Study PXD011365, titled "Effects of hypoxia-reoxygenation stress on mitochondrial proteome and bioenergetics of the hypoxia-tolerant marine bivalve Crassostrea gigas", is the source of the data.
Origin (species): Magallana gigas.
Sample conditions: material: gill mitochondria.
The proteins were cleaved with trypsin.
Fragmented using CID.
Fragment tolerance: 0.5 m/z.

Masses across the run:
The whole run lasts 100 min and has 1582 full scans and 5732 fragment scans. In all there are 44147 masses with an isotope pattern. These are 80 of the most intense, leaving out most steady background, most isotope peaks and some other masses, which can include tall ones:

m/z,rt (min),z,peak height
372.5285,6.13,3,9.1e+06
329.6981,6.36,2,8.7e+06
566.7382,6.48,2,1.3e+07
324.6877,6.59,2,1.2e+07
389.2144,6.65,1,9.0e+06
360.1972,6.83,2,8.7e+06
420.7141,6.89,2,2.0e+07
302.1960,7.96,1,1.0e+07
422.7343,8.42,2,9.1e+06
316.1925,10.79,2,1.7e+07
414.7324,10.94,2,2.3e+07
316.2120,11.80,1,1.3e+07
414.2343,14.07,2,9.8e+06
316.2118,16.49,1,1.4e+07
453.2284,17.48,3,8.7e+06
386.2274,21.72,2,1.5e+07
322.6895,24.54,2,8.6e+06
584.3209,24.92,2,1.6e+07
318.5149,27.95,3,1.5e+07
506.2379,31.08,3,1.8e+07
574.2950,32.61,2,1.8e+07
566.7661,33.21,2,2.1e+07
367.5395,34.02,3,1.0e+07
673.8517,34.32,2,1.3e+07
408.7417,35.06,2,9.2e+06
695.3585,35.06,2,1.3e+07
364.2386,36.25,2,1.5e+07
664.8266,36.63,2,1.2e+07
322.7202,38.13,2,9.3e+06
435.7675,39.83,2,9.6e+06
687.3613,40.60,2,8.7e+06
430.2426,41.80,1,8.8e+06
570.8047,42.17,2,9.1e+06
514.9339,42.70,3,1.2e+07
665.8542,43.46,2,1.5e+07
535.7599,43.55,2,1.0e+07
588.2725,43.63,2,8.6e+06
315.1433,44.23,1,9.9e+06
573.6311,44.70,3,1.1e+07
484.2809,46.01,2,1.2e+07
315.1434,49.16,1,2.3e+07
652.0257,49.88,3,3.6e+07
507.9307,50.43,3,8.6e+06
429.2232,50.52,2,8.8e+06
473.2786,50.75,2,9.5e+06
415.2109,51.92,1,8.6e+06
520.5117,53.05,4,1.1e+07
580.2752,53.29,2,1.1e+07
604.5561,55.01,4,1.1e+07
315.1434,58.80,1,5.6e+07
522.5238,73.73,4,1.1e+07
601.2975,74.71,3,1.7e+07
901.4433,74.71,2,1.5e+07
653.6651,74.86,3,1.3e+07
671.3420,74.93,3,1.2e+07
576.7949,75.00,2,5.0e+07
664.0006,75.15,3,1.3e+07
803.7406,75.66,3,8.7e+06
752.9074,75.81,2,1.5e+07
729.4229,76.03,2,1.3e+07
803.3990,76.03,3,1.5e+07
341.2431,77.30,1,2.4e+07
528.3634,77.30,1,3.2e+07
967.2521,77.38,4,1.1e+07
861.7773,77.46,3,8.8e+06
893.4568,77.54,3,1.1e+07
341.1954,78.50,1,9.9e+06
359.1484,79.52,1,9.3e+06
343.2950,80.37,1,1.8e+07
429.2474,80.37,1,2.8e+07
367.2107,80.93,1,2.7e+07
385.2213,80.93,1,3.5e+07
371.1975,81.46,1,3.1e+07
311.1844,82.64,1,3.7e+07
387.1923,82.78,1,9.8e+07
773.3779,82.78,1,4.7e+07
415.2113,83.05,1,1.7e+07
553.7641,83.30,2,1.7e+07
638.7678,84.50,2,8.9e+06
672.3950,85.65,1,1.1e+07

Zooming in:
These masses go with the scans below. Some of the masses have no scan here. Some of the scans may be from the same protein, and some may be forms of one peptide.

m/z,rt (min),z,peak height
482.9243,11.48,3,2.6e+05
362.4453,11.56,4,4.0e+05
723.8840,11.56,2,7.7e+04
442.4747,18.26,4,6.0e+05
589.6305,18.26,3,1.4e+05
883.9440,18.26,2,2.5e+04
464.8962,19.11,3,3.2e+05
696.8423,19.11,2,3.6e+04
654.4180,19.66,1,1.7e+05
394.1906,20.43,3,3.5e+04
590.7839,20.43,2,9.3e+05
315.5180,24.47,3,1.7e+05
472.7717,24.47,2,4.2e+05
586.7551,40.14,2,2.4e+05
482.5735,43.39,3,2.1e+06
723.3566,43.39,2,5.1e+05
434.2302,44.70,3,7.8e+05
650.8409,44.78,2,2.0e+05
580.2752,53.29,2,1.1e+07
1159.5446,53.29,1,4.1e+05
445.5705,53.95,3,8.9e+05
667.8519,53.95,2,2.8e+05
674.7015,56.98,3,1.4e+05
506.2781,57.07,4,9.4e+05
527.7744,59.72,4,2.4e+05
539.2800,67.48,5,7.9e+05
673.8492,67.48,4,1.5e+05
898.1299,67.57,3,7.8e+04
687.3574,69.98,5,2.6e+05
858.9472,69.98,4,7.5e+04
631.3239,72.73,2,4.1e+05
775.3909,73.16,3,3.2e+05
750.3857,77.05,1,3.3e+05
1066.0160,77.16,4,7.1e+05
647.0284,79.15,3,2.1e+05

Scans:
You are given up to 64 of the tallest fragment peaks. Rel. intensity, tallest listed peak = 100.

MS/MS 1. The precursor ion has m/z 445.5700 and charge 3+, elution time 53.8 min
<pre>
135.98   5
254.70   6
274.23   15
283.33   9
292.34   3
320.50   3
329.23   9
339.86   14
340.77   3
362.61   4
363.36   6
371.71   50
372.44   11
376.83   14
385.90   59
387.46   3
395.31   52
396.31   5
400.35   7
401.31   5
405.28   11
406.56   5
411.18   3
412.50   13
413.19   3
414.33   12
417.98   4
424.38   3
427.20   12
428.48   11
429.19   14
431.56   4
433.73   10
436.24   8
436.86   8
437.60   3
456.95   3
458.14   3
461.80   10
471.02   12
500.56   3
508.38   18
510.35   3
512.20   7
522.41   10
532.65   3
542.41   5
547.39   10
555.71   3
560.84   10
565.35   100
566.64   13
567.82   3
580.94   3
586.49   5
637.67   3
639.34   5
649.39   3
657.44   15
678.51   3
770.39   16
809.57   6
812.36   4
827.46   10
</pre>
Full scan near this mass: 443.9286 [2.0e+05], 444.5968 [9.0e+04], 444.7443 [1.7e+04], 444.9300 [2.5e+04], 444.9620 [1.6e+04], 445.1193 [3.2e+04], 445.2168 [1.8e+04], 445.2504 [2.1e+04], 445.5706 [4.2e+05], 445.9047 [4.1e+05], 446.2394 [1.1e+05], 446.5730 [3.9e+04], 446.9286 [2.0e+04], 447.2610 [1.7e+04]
Interpretation: YKYSDLGLTFK
Reliability: almost certain, 99%
Assigned peaks: 254.70 (y4²⁺) | 274.23 (b2-H2O or y5-H2O²⁺) | 283.33 (y5²⁺) | 292.34 (b2) | 329.23 (b5²⁺) | 339.86 (y6²⁺) | 376.83 (b6-H2O²⁺) | 385.90 (b6²⁺) | 395.31 (y3) | 396.31 (y3 13C) | 405.28 (b7-H2O²⁺) | 414.33 (b7²⁺) | 427.20 (a3) | 461.80 (b8-H2O²⁺) | 471.02 (b8²⁺) | 508.38 (y4) | 522.41 (y9²⁺) | 542.41 (b4) | 547.39 (y5-H2O) | 565.35 (y5) | 639.34 (b5-H2O) | 657.44 (b5) | 678.51 (y6) | 770.39 (b6) | 827.46 (b7)

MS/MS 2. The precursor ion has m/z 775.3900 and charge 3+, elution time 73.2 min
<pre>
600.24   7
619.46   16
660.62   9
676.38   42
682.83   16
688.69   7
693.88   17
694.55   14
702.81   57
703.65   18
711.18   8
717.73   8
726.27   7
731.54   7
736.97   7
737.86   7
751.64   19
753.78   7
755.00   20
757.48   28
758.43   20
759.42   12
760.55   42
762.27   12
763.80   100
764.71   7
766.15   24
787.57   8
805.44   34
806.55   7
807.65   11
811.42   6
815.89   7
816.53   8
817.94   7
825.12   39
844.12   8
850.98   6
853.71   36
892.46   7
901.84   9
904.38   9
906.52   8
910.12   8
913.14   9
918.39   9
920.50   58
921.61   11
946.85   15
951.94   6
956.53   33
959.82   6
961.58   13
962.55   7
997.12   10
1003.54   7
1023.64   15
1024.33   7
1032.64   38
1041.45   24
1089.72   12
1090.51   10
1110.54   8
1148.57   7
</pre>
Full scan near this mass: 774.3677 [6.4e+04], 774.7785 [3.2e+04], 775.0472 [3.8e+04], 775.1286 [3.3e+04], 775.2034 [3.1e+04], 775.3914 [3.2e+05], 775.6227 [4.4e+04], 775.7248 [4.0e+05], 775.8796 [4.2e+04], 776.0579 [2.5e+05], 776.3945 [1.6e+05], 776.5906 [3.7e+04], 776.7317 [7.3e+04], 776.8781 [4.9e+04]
Interpretation: LFGFDKVLPMNTGVEGGETANK
Reliability: almost certain, 99%
Assigned peaks: 619.46 (y6) | 676.38 (y7) | 702.81 (y14²⁺) | 711.18 (b13²⁺) | 760.55 (b14²⁺) | 805.44 (y8) | 806.55 (y8 13C) | 807.65 (b7) | 825.12 (b15²⁺) | 853.71 (b16²⁺) | 904.38 (y9) | 920.50 (b8) | 921.61 (b8 13C) | 946.85 (b18²⁺) | 961.58 (y10) | 962.55 (y10 13C) | 997.12 (b19²⁺) | 1023.64 (b20-H2O²⁺ or y20-H2O²⁺) | 1032.64 (y20²⁺ or b20²⁺) | 1089.72 (b21²⁺) | 1148.57 (b10)

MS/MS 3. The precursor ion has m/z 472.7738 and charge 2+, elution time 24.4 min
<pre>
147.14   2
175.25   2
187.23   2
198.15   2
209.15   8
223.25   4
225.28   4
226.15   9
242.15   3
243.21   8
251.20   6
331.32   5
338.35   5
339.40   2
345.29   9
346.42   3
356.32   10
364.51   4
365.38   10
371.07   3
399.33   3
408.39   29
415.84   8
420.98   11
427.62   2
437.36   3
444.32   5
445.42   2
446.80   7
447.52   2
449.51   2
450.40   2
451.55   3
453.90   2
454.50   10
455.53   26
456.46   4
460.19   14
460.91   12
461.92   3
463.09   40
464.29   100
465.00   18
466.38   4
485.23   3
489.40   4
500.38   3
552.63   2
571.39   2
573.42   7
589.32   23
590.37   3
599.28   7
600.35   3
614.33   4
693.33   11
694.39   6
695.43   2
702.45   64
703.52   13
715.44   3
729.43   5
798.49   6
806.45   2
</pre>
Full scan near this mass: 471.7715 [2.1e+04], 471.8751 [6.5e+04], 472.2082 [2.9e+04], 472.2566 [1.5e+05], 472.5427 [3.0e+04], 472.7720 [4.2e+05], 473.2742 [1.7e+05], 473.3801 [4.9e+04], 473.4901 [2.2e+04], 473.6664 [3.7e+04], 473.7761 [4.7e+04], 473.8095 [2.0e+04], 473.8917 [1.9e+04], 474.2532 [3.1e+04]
Interpretation: NKLEELAK
Reliability: almost certain, 99%
Assigned peaks: 147.14 (y1) | 226.15 (b2-NH3) | 243.21 (b2) | 331.32 (y3) | 338.35 (b3-H2O) | 356.32 (b3) | 415.84 (y7²⁺) | 460.19 (y4) | 485.23 (b4) | 571.39 (y5-H2O) | 589.32 (y5) | 590.37 (y5 13C) | 614.33 (b5) | 702.45 (y6) | 703.52 (y6 13C) | 798.49 (b7)

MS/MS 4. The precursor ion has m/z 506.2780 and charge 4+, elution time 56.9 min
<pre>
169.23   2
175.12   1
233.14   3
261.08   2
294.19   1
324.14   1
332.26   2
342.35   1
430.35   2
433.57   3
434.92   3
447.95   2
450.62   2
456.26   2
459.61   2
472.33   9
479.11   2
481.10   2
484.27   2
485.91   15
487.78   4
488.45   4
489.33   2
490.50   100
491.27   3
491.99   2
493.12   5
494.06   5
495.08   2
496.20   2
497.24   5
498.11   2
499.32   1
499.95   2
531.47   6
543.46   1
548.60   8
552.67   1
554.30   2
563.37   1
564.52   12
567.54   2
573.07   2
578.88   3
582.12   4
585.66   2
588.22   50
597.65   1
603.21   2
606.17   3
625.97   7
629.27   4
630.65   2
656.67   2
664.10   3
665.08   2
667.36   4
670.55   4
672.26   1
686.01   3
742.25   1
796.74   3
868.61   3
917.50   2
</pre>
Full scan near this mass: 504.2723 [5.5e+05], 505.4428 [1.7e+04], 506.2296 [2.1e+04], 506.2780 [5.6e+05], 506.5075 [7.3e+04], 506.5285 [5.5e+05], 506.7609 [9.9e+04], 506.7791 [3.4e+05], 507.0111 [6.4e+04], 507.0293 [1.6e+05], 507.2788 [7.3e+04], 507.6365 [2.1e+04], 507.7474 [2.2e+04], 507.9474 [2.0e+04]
Interpretation: M[Oxidation]LAVDHEDVKPDILILGK
Reliability: almost certain, 99%
Assigned peaks: 233.14 (a2) | 261.08 (b2) | 332.26 (b3) | 434.92 (y8²⁺) | 548.60 (y10²⁺) | 564.52 (y15³⁺) | 588.22 (y16³⁺) | 606.17 (y11²⁺) | 670.55 (y12²⁺) | 868.61 (y8)

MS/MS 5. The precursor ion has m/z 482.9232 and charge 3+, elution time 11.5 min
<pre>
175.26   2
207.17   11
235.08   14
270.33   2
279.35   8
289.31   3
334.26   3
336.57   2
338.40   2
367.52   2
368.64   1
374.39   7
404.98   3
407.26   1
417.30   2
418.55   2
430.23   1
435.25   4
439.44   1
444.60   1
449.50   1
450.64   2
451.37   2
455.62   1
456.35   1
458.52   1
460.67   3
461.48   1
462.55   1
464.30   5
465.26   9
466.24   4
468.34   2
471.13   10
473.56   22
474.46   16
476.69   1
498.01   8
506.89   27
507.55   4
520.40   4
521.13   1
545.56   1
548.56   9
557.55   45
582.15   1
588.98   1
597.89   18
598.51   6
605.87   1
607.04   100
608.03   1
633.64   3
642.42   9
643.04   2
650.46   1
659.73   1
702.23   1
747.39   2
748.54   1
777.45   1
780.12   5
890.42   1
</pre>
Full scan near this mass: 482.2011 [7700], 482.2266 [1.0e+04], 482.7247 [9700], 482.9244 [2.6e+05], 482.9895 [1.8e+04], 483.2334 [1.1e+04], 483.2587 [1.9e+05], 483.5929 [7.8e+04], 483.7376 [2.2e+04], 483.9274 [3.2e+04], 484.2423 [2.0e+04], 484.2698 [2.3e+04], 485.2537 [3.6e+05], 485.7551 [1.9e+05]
Interpretation: YAVTPGGEDPKKGK
Reliability: almost certain, 99%
Assigned peaks: 207.17 (a2) | 235.08 (b2) | 279.35 (y5²⁺) | 334.26 (b3) | 435.25 (b4) | 498.01 (y10-H2O²⁺) | 506.89 (y10²⁺) | 548.56 (y11-H2O²⁺) | 557.55 (y5 or y11²⁺) | 597.89 (y12-H2O²⁺) | 607.04 (y12²⁺)

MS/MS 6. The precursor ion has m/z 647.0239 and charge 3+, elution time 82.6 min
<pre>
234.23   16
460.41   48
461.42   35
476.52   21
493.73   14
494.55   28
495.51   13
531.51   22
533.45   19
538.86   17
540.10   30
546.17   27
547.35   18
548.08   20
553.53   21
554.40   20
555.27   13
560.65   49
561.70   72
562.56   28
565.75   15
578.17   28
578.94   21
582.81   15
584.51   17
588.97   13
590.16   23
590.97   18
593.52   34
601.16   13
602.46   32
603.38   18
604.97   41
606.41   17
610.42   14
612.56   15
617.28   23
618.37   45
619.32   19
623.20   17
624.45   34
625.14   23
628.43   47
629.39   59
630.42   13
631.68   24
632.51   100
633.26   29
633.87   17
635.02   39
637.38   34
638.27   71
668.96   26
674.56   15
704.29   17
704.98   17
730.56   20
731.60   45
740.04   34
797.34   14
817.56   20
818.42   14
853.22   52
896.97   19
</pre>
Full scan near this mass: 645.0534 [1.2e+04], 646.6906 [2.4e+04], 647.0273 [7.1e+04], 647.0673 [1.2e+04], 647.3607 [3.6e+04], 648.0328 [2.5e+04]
Interpretation: KLSFAEN[Deamidated]FALSGAAAIISK
Reliability: about even, 40%
Alternative assignments: KLSFAENFALSGAAAIISK at M+1 (less likely, 5%)
The extra dalton could be deamidation or an isotope peak.
Assigned peaks, taking the likeliest candidate: 234.23 (y2) | 460.41 (y4) | 531.51 (y5) | 561.70 (b10²⁺) | 602.46 (y6) | 632.51 (y13²⁺) | 633.87 (b12²⁺) | 704.98 (b14²⁺) | 730.56 (y8) | 817.56 (y9) | 818.42 (y9 13C) | 853.22 (b17²⁺) | 896.97 (b18²⁺ or y18-H2O²⁺)

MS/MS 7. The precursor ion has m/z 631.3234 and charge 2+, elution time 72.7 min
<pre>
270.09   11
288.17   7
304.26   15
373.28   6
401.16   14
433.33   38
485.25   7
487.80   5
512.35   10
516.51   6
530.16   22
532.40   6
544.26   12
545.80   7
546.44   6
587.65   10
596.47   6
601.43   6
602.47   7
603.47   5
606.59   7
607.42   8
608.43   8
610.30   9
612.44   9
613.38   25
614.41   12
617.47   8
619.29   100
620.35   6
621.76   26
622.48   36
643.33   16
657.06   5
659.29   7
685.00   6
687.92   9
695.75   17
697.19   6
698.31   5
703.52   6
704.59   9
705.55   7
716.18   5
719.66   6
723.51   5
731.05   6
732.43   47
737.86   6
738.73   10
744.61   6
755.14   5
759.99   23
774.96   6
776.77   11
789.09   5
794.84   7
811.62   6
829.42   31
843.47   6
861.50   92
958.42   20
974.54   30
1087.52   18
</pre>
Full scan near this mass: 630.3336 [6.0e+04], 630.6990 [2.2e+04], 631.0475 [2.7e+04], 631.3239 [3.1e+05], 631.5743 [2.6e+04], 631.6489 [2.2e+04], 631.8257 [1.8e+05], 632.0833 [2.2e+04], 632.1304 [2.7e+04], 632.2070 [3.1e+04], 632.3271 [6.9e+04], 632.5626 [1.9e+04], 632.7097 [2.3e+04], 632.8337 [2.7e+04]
Interpretation: SSLIELWEER
Reliability: almost certain, 99%
Assigned peaks: 270.09 (b3-H2O) | 288.17 (b3) | 304.26 (y2) | 373.28 (a4) | 401.16 (b4) | 433.33 (y3) | 487.80 (y7²⁺) | 512.35 (b5-H2O) | 530.16 (b5) | 544.26 (y8²⁺) | 619.29 (y4) | 620.35 (y4 13C) | 622.48 (precursor-H2O²⁺) | 643.33 (b6) | 732.43 (y5) | 829.42 (b7) | 843.47 (y6-H2O) | 861.50 (y6) | 958.42 (b8) | 974.54 (y7) | 1087.52 (y8 or b9)

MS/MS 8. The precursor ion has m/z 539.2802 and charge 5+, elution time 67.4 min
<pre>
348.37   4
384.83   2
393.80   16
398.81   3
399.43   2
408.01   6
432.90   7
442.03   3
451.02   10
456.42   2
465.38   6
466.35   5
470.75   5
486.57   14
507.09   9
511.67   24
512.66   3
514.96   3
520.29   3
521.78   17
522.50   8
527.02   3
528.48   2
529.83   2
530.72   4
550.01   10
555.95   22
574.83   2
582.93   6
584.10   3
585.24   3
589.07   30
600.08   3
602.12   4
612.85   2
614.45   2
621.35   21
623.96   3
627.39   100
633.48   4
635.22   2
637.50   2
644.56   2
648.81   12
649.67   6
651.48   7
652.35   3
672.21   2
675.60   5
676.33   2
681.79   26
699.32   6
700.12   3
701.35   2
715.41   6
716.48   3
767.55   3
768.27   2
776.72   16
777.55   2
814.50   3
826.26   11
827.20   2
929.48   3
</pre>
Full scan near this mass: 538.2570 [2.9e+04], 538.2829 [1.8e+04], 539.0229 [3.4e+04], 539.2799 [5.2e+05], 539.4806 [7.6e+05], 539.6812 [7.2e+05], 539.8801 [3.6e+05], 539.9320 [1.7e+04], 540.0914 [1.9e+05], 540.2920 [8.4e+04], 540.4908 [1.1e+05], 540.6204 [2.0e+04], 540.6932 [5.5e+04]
Interpretation: VTHLSLYDVMHTPGVAADLSHISTK
Reliability: almost certain, 99%
Assigned peaks: 451.02 (y8²⁺ or b4) | 486.57 (y9²⁺) | 521.78 (y10²⁺) | 555.95 (y16³⁺) | 585.24 (y5) | 589.07 (y17³⁺) | 627.39 (y18³⁺) | 648.81 (b11²⁺ or y13²⁺) | 651.48 (b6) | 652.35 (b6 13C) | 681.79 (y19³⁺) | 776.72 (b14²⁺) | 814.50 (b7) | 826.26 (b15²⁺) | 929.48 (b8)

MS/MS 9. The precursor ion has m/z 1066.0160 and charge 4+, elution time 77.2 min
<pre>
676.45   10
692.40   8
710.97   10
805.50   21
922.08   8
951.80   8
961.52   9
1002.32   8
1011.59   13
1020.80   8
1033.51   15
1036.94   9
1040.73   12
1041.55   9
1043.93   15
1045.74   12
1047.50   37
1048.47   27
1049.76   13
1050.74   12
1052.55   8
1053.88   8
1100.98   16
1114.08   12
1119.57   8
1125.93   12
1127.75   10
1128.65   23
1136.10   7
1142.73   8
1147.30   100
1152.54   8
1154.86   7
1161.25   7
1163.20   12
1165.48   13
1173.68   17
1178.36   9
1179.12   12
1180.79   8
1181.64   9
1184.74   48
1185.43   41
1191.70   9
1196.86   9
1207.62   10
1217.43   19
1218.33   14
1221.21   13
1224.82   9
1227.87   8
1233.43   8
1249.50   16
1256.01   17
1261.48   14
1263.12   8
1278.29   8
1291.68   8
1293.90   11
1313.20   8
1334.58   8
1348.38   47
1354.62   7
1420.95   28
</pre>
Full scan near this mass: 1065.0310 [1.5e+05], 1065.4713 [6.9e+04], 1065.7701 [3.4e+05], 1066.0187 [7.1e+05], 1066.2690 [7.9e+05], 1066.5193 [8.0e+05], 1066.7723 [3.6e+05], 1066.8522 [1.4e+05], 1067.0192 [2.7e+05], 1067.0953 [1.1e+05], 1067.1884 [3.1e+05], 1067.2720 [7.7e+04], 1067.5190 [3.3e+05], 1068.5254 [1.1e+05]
Interpretation: AFYNNVLGEYEEYVTKLFGFDKVLPM[Oxidation]NTGVEGGETANK at M+1
Reliability: more likely than not, 70%
Alternative assignments: AFYNN[Deamidated]VLGEYEEYVTKLFGFDKVLPM[Oxidation]NTGVEGGETANK (less likely, 10%); AFYN[Deamidated]NVLGEYEEYVTKLFGFDKVLPM[Oxidation]NTGVEGGETANK (less likely, 5%)
The extra dalton could be deamidation or an isotope peak.
Assigned peaks, taking the likeliest candidate: 676.45 (y7) | 692.40 (b6-NH3) | 710.97 (y14²⁺) | 805.50 (y8) | 961.52 (y10) | 1040.73 (y20²⁺) | 1114.08 (y21²⁺) | 1119.57 (b19²⁺ or b29³⁺) | 1147.30 (y31³⁺) | 1293.90 (y35³⁺) | 1334.58 (y25²⁺) | 1348.38 (y36³⁺) | 1420.95 (b24²⁺)

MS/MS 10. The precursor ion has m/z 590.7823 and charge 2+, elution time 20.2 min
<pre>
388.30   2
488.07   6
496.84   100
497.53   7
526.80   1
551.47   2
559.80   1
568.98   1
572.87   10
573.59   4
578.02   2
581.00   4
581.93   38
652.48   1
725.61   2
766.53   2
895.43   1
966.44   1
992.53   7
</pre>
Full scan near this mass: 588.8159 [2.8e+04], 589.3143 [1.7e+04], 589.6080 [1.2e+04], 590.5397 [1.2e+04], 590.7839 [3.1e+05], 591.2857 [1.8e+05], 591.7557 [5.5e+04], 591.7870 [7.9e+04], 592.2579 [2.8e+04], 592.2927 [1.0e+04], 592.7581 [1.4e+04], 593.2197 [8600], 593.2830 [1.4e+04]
Interpretation: STPENTYNVR
Reliability: almost certain, 99%
Assigned peaks: 388.30 (y3) | 488.07 (y8-H2O²⁺) | 496.84 (y8²⁺) | 551.47 (y4) | 581.93 (precursor-H2O²⁺) | 766.53 (y6) | 992.53 (y8)

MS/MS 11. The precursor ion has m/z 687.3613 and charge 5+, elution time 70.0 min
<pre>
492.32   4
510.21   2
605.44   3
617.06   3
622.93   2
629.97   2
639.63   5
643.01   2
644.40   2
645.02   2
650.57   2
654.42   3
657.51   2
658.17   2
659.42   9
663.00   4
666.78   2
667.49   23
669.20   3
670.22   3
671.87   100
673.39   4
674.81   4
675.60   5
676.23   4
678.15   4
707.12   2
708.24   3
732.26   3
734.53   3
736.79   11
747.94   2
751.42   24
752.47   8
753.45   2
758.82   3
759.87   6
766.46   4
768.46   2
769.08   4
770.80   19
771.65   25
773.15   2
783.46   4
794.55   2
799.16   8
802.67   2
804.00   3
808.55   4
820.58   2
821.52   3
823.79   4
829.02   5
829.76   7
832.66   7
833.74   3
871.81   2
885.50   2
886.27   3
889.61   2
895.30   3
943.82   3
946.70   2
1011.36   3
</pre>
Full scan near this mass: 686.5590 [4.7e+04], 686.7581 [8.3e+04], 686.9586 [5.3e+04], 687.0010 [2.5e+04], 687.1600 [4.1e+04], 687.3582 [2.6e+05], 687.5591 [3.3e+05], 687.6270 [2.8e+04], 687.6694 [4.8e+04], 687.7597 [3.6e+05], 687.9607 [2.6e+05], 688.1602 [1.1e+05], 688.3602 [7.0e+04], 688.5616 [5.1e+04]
Interpretation: AAVIHGSDLRDMTPAQIDEVLKNHSEIVFAR
Reliability: highly likely, 90%
Assigned peaks: 605.44 (y5) | 734.53 (y6) | 751.42 (b8) | 752.47 (b8 13C) | 771.65 (y13²⁺) | 821.52 (y7)

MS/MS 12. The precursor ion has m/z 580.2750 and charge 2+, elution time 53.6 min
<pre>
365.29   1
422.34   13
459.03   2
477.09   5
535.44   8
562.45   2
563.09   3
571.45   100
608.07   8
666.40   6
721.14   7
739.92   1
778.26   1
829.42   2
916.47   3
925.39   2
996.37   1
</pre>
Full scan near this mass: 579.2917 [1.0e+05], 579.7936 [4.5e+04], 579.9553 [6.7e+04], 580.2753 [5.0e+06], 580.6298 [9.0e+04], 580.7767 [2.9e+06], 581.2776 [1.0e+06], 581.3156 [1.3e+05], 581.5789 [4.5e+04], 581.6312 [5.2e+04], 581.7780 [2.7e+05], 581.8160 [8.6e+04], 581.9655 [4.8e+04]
Interpretation: QDSYMLGFAK
Reliability: almost certain, 99%
Assigned peaks: 365.29 (y3) | 422.34 (y4) | 477.09 (b4-NH3) | 535.44 (y5) | 571.45 (precursor-H2O²⁺) | 666.40 (y6) | 916.47 (y8) | 925.39 (b8-NH3)

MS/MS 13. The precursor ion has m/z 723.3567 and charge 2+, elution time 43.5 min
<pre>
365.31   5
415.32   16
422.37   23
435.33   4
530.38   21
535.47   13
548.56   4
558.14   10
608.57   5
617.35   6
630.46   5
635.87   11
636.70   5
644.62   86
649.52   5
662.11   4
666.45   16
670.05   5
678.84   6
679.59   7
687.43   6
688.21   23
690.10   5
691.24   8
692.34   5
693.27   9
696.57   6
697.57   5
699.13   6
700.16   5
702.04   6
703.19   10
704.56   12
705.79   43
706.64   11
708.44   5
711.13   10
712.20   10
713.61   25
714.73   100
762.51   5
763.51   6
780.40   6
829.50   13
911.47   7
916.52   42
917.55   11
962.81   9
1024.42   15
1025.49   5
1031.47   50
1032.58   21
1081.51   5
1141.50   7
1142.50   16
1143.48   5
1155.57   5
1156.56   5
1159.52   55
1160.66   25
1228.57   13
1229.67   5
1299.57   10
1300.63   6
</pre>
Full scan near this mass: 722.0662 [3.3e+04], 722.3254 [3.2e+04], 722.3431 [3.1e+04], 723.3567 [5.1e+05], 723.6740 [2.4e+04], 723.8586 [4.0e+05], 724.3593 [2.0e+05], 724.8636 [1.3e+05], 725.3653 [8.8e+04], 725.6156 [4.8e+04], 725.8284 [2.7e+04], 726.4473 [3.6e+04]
Compared with scan 12, the neutral mass is about 286.16 Da heavier. The peaks in common include that scan's y3, y4, y5, y6 and y8.
Interpretation: ASKQDSYMLGFAK
Reliability: almost certain, 99%
Assigned peaks: 365.31 (y3) | 415.32 (b4) | 422.37 (y4) | 530.38 (b5) | 535.47 (y5) | 617.35 (b6) | 644.62 (y11²⁺) | 649.52 (y6-NH3) | 666.45 (y6) | 688.21 (y12²⁺) | 714.73 (precursor-H2O²⁺) | 762.51 (b7-H2O) | 763.51 (b7-NH3) | 780.40 (b7) | 829.50 (y7) | 911.47 (b8) | 916.52 (y8) | 917.55 (y8 13C) | 1024.42 (b9) | 1025.49 (b9 13C) | 1031.47 (y9) | 1032.58 (y9 13C) | 1081.51 (b10) | 1141.50 (y10-H2O) | 1142.50 (y10-NH3) | 1143.48 (y10-NH3 13C) | 1159.52 (y10) | 1160.66 (y10 13C) | 1228.57 (b11) | 1229.67 (b11 13C) | 1299.57 (b12) | 1300.63 (b12 13C)

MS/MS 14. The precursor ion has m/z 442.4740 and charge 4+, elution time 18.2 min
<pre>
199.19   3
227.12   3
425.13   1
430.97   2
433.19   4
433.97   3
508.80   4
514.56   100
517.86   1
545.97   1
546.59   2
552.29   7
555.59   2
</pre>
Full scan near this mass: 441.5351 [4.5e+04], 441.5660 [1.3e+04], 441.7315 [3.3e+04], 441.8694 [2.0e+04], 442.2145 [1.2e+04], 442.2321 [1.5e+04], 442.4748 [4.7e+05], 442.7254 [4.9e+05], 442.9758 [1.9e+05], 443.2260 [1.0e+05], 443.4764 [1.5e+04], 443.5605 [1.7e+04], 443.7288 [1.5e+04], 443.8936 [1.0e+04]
Interpretation: LISEGNHNKDNIEQR
Reliability: highly likely, 90%
Assigned peaks: 199.19 (a2) | 227.12 (b2) | 433.19 (b8²⁺) | 508.80 (y8²⁺) | 514.56 (y13³⁺) | 552.29 (y14³⁺)

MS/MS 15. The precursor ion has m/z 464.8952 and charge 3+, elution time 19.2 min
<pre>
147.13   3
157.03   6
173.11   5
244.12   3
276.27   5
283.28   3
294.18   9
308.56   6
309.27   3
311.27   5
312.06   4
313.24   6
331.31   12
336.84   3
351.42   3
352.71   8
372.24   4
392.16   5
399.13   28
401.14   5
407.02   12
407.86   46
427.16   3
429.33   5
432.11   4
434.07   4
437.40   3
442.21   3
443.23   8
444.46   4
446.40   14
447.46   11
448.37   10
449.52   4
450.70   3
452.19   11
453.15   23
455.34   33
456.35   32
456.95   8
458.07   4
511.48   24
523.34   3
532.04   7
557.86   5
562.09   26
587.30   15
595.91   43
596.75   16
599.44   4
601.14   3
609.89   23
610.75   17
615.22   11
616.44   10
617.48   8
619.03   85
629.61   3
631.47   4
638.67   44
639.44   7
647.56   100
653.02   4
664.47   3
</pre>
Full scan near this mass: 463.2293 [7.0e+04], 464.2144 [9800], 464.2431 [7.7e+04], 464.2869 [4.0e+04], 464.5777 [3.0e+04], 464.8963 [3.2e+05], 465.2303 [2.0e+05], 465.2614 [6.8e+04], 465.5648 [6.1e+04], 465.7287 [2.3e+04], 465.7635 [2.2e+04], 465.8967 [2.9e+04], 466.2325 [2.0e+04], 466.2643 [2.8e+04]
Interpretation: VGNTSTESHGYLK
Reliability: almost certain, 99%
Assigned peaks: 147.13 (y1) | 157.03 (b2) | 352.71 (y6²⁺) | 372.24 (b4) | 511.48 (y9²⁺) | 562.09 (y10²⁺) | 609.89 (y11-H2O²⁺) | 619.03 (y11²⁺) | 647.56 (y12²⁺)

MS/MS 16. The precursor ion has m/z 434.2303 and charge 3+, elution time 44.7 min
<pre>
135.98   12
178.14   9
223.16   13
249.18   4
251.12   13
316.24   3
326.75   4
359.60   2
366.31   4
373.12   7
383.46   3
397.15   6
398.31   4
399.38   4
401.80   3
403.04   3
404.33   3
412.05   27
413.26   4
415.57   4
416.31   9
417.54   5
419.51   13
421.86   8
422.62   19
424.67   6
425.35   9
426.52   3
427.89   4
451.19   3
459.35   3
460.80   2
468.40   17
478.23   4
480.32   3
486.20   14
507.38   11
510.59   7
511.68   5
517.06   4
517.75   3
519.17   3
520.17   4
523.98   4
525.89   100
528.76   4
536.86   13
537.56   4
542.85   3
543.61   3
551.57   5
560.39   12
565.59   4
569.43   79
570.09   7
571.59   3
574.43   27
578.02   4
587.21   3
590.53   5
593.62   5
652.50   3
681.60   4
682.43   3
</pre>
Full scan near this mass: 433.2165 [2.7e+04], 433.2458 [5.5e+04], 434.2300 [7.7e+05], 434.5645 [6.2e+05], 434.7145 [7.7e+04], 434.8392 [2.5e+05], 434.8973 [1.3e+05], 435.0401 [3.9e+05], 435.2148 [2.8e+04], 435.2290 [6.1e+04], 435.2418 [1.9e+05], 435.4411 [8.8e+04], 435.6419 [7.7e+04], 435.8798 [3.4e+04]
Interpretation: YSDLGLTFKEK
Reliability: almost certain, 99%
Assigned peaks: 135.98 (Imm-Y) | 223.16 (a2) | 251.12 (b2) | 404.33 (y3) | 412.05 (y7²⁺) | 468.40 (y8²⁺) | 525.89 (y9²⁺) | 560.39 (y10-H2O²⁺) | 569.43 (y10²⁺) | 652.50 (y5)

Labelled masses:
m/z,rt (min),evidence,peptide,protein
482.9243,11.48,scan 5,YAVTPGGEDPKKGK,Sodium/potassium-transporting ATPase subunit alpha (K1R0L4)
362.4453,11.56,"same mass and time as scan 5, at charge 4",YAVTPGGEDPKKGK,Sodium/potassium-transporting ATPase subunit alpha (K1R0L4)
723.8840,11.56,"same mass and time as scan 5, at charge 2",YAVTPGGEDPKKGK,Sodium/potassium-transporting ATPase subunit alpha (K1R0L4)
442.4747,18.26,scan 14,LISEGNHNKDNIEQR,Spectrin alpha chain (K1R401)
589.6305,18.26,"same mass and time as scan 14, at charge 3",LISEGNHNKDNIEQR,Spectrin alpha chain (K1R401)
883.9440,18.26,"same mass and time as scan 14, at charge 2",LISEGNHNKDNIEQR,Spectrin alpha chain (K1R401)
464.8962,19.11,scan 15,VGNTSTESHGYLK,Band 7 domain-containing protein (A0A8W8L6N7)
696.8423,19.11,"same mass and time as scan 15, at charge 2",VGNTSTESHGYLK,Band 7 domain-containing protein (A0A8W8L6N7)
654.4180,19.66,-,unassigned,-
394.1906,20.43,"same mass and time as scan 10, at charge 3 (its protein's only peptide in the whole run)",STPENTYNVR,Kielin/chordin-like protein (K1QX78) (rests on one peptide)
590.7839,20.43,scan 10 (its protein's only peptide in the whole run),STPENTYNVR,Kielin/chordin-like protein (K1QX78) (rests on one peptide)
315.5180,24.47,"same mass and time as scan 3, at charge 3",NKLEELAK,Spectrin alpha chain (K1R401)
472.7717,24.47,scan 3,NKLEELAK,Spectrin alpha chain (K1R401)
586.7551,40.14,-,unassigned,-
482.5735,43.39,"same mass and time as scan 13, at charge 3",ASKQDSYMLGFAK,ADP/ATP translocase (K1R0Y9)
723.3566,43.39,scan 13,ASKQDSYMLGFAK,ADP/ATP translocase (K1R0Y9)
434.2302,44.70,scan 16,YSDLGLTFKEK,Voltage-dependent anion-selective channel protein 2 (K1QXY2)
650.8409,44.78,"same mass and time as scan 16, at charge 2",YSDLGLTFKEK,Voltage-dependent anion-selective channel protein 2 (K1QXY2)
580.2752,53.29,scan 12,QDSYMLGFAK,ADP/ATP translocase (K1R0Y9)
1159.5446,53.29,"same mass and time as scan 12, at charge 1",QDSYMLGFAK,ADP/ATP translocase (K1R0Y9)
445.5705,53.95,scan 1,YKYSDLGLTFK,Voltage-dependent anion-selective channel protein 2 (K1QXY2)
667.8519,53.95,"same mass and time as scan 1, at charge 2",YKYSDLGLTFK,Voltage-dependent anion-selective channel protein 2 (K1QXY2)
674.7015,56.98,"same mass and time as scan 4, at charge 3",M[Oxidation]LAVDHEDVKPDILILGK,Ornithine aminotransferase (A0A8W8IR71)
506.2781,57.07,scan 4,M[Oxidation]LAVDHEDVKPDILILGK,Ornithine aminotransferase (A0A8W8IR71)
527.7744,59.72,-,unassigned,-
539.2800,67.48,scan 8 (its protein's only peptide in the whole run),VTHLSLYDVMHTPGVAADLSHISTK,"Malate dehydrogenase, mitochondrial (A0A8W8K8K1) (rests on one peptide)"
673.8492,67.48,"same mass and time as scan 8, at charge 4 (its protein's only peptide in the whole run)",VTHLSLYDVMHTPGVAADLSHISTK,"Malate dehydrogenase, mitochondrial (A0A8W8K8K1) (rests on one peptide)"
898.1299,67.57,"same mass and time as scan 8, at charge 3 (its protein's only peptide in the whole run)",VTHLSLYDVMHTPGVAADLSHISTK,"Malate dehydrogenase, mitochondrial (A0A8W8K8K1) (rests on one peptide)"
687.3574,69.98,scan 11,AAVIHGSDLRDMTPAQIDEVLKNHSEIVFAR,Sodium/potassium-transporting ATPase subunit alpha (K1R0L4)
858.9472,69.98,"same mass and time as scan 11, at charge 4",AAVIHGSDLRDMTPAQIDEVLKNHSEIVFAR,Sodium/potassium-transporting ATPase subunit alpha (K1R0L4)
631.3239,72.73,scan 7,SSLIELWEER,Spectrin alpha chain (K1R401)
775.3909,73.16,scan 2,LFGFDKVLPMNTGVEGGETANK,Ornithine aminotransferase (A0A8W8IR71)
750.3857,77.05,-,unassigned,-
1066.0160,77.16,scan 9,AFYNNVLGEYEEYVTKLFGFDKVLPM[Oxidation]NTGVEGGETANK at M+1 (uncertain),Ornithine aminotransferase (A0A8W8IR71)
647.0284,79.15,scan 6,KLSFAEN[Deamidated]FALSGAAAIISK (only a guess),"ADP/ATP translocase (K1R0Y9), if the peptide is right"

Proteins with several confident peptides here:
- Scans 1 and 16: 2 peptides of Voltage-dependent anion-selective channel protein 2 (CGI_10008722, K1QXY2, Magallana gigas). These scans cover residues 96-108 of its 316 residues.
- Scans 2, 4 and 9: 3 peptides of Ornithine aminotransferase (A0A8W8IR71, Magallana gigas). These scans cover residues 139-176 and 300-317 of its 462 residues.
- Scans 3, 7 and 14: 3 peptides of Spectrin alpha chain (CGI_10025721, K1R401, Magallana gigas). These scans cover residues 463-472, 1429-1436 and 1945-1959 of its 2475 residues.
- Scans 5 and 11: 2 peptides of Sodium/potassium-transporting ATPase subunit alpha (CGI_10005591, K1R0L4, Magallana gigas). These scans cover residues 54-67 and 689-719 of its 1050 residues.
- Scans 12 and 13: 2 peptides of ADP/ATP translocase (CGI_10025401, K1R0Y9, Magallana gigas). These scans cover residues 102-114 of its 306 residues. Scan 6 may belong here too.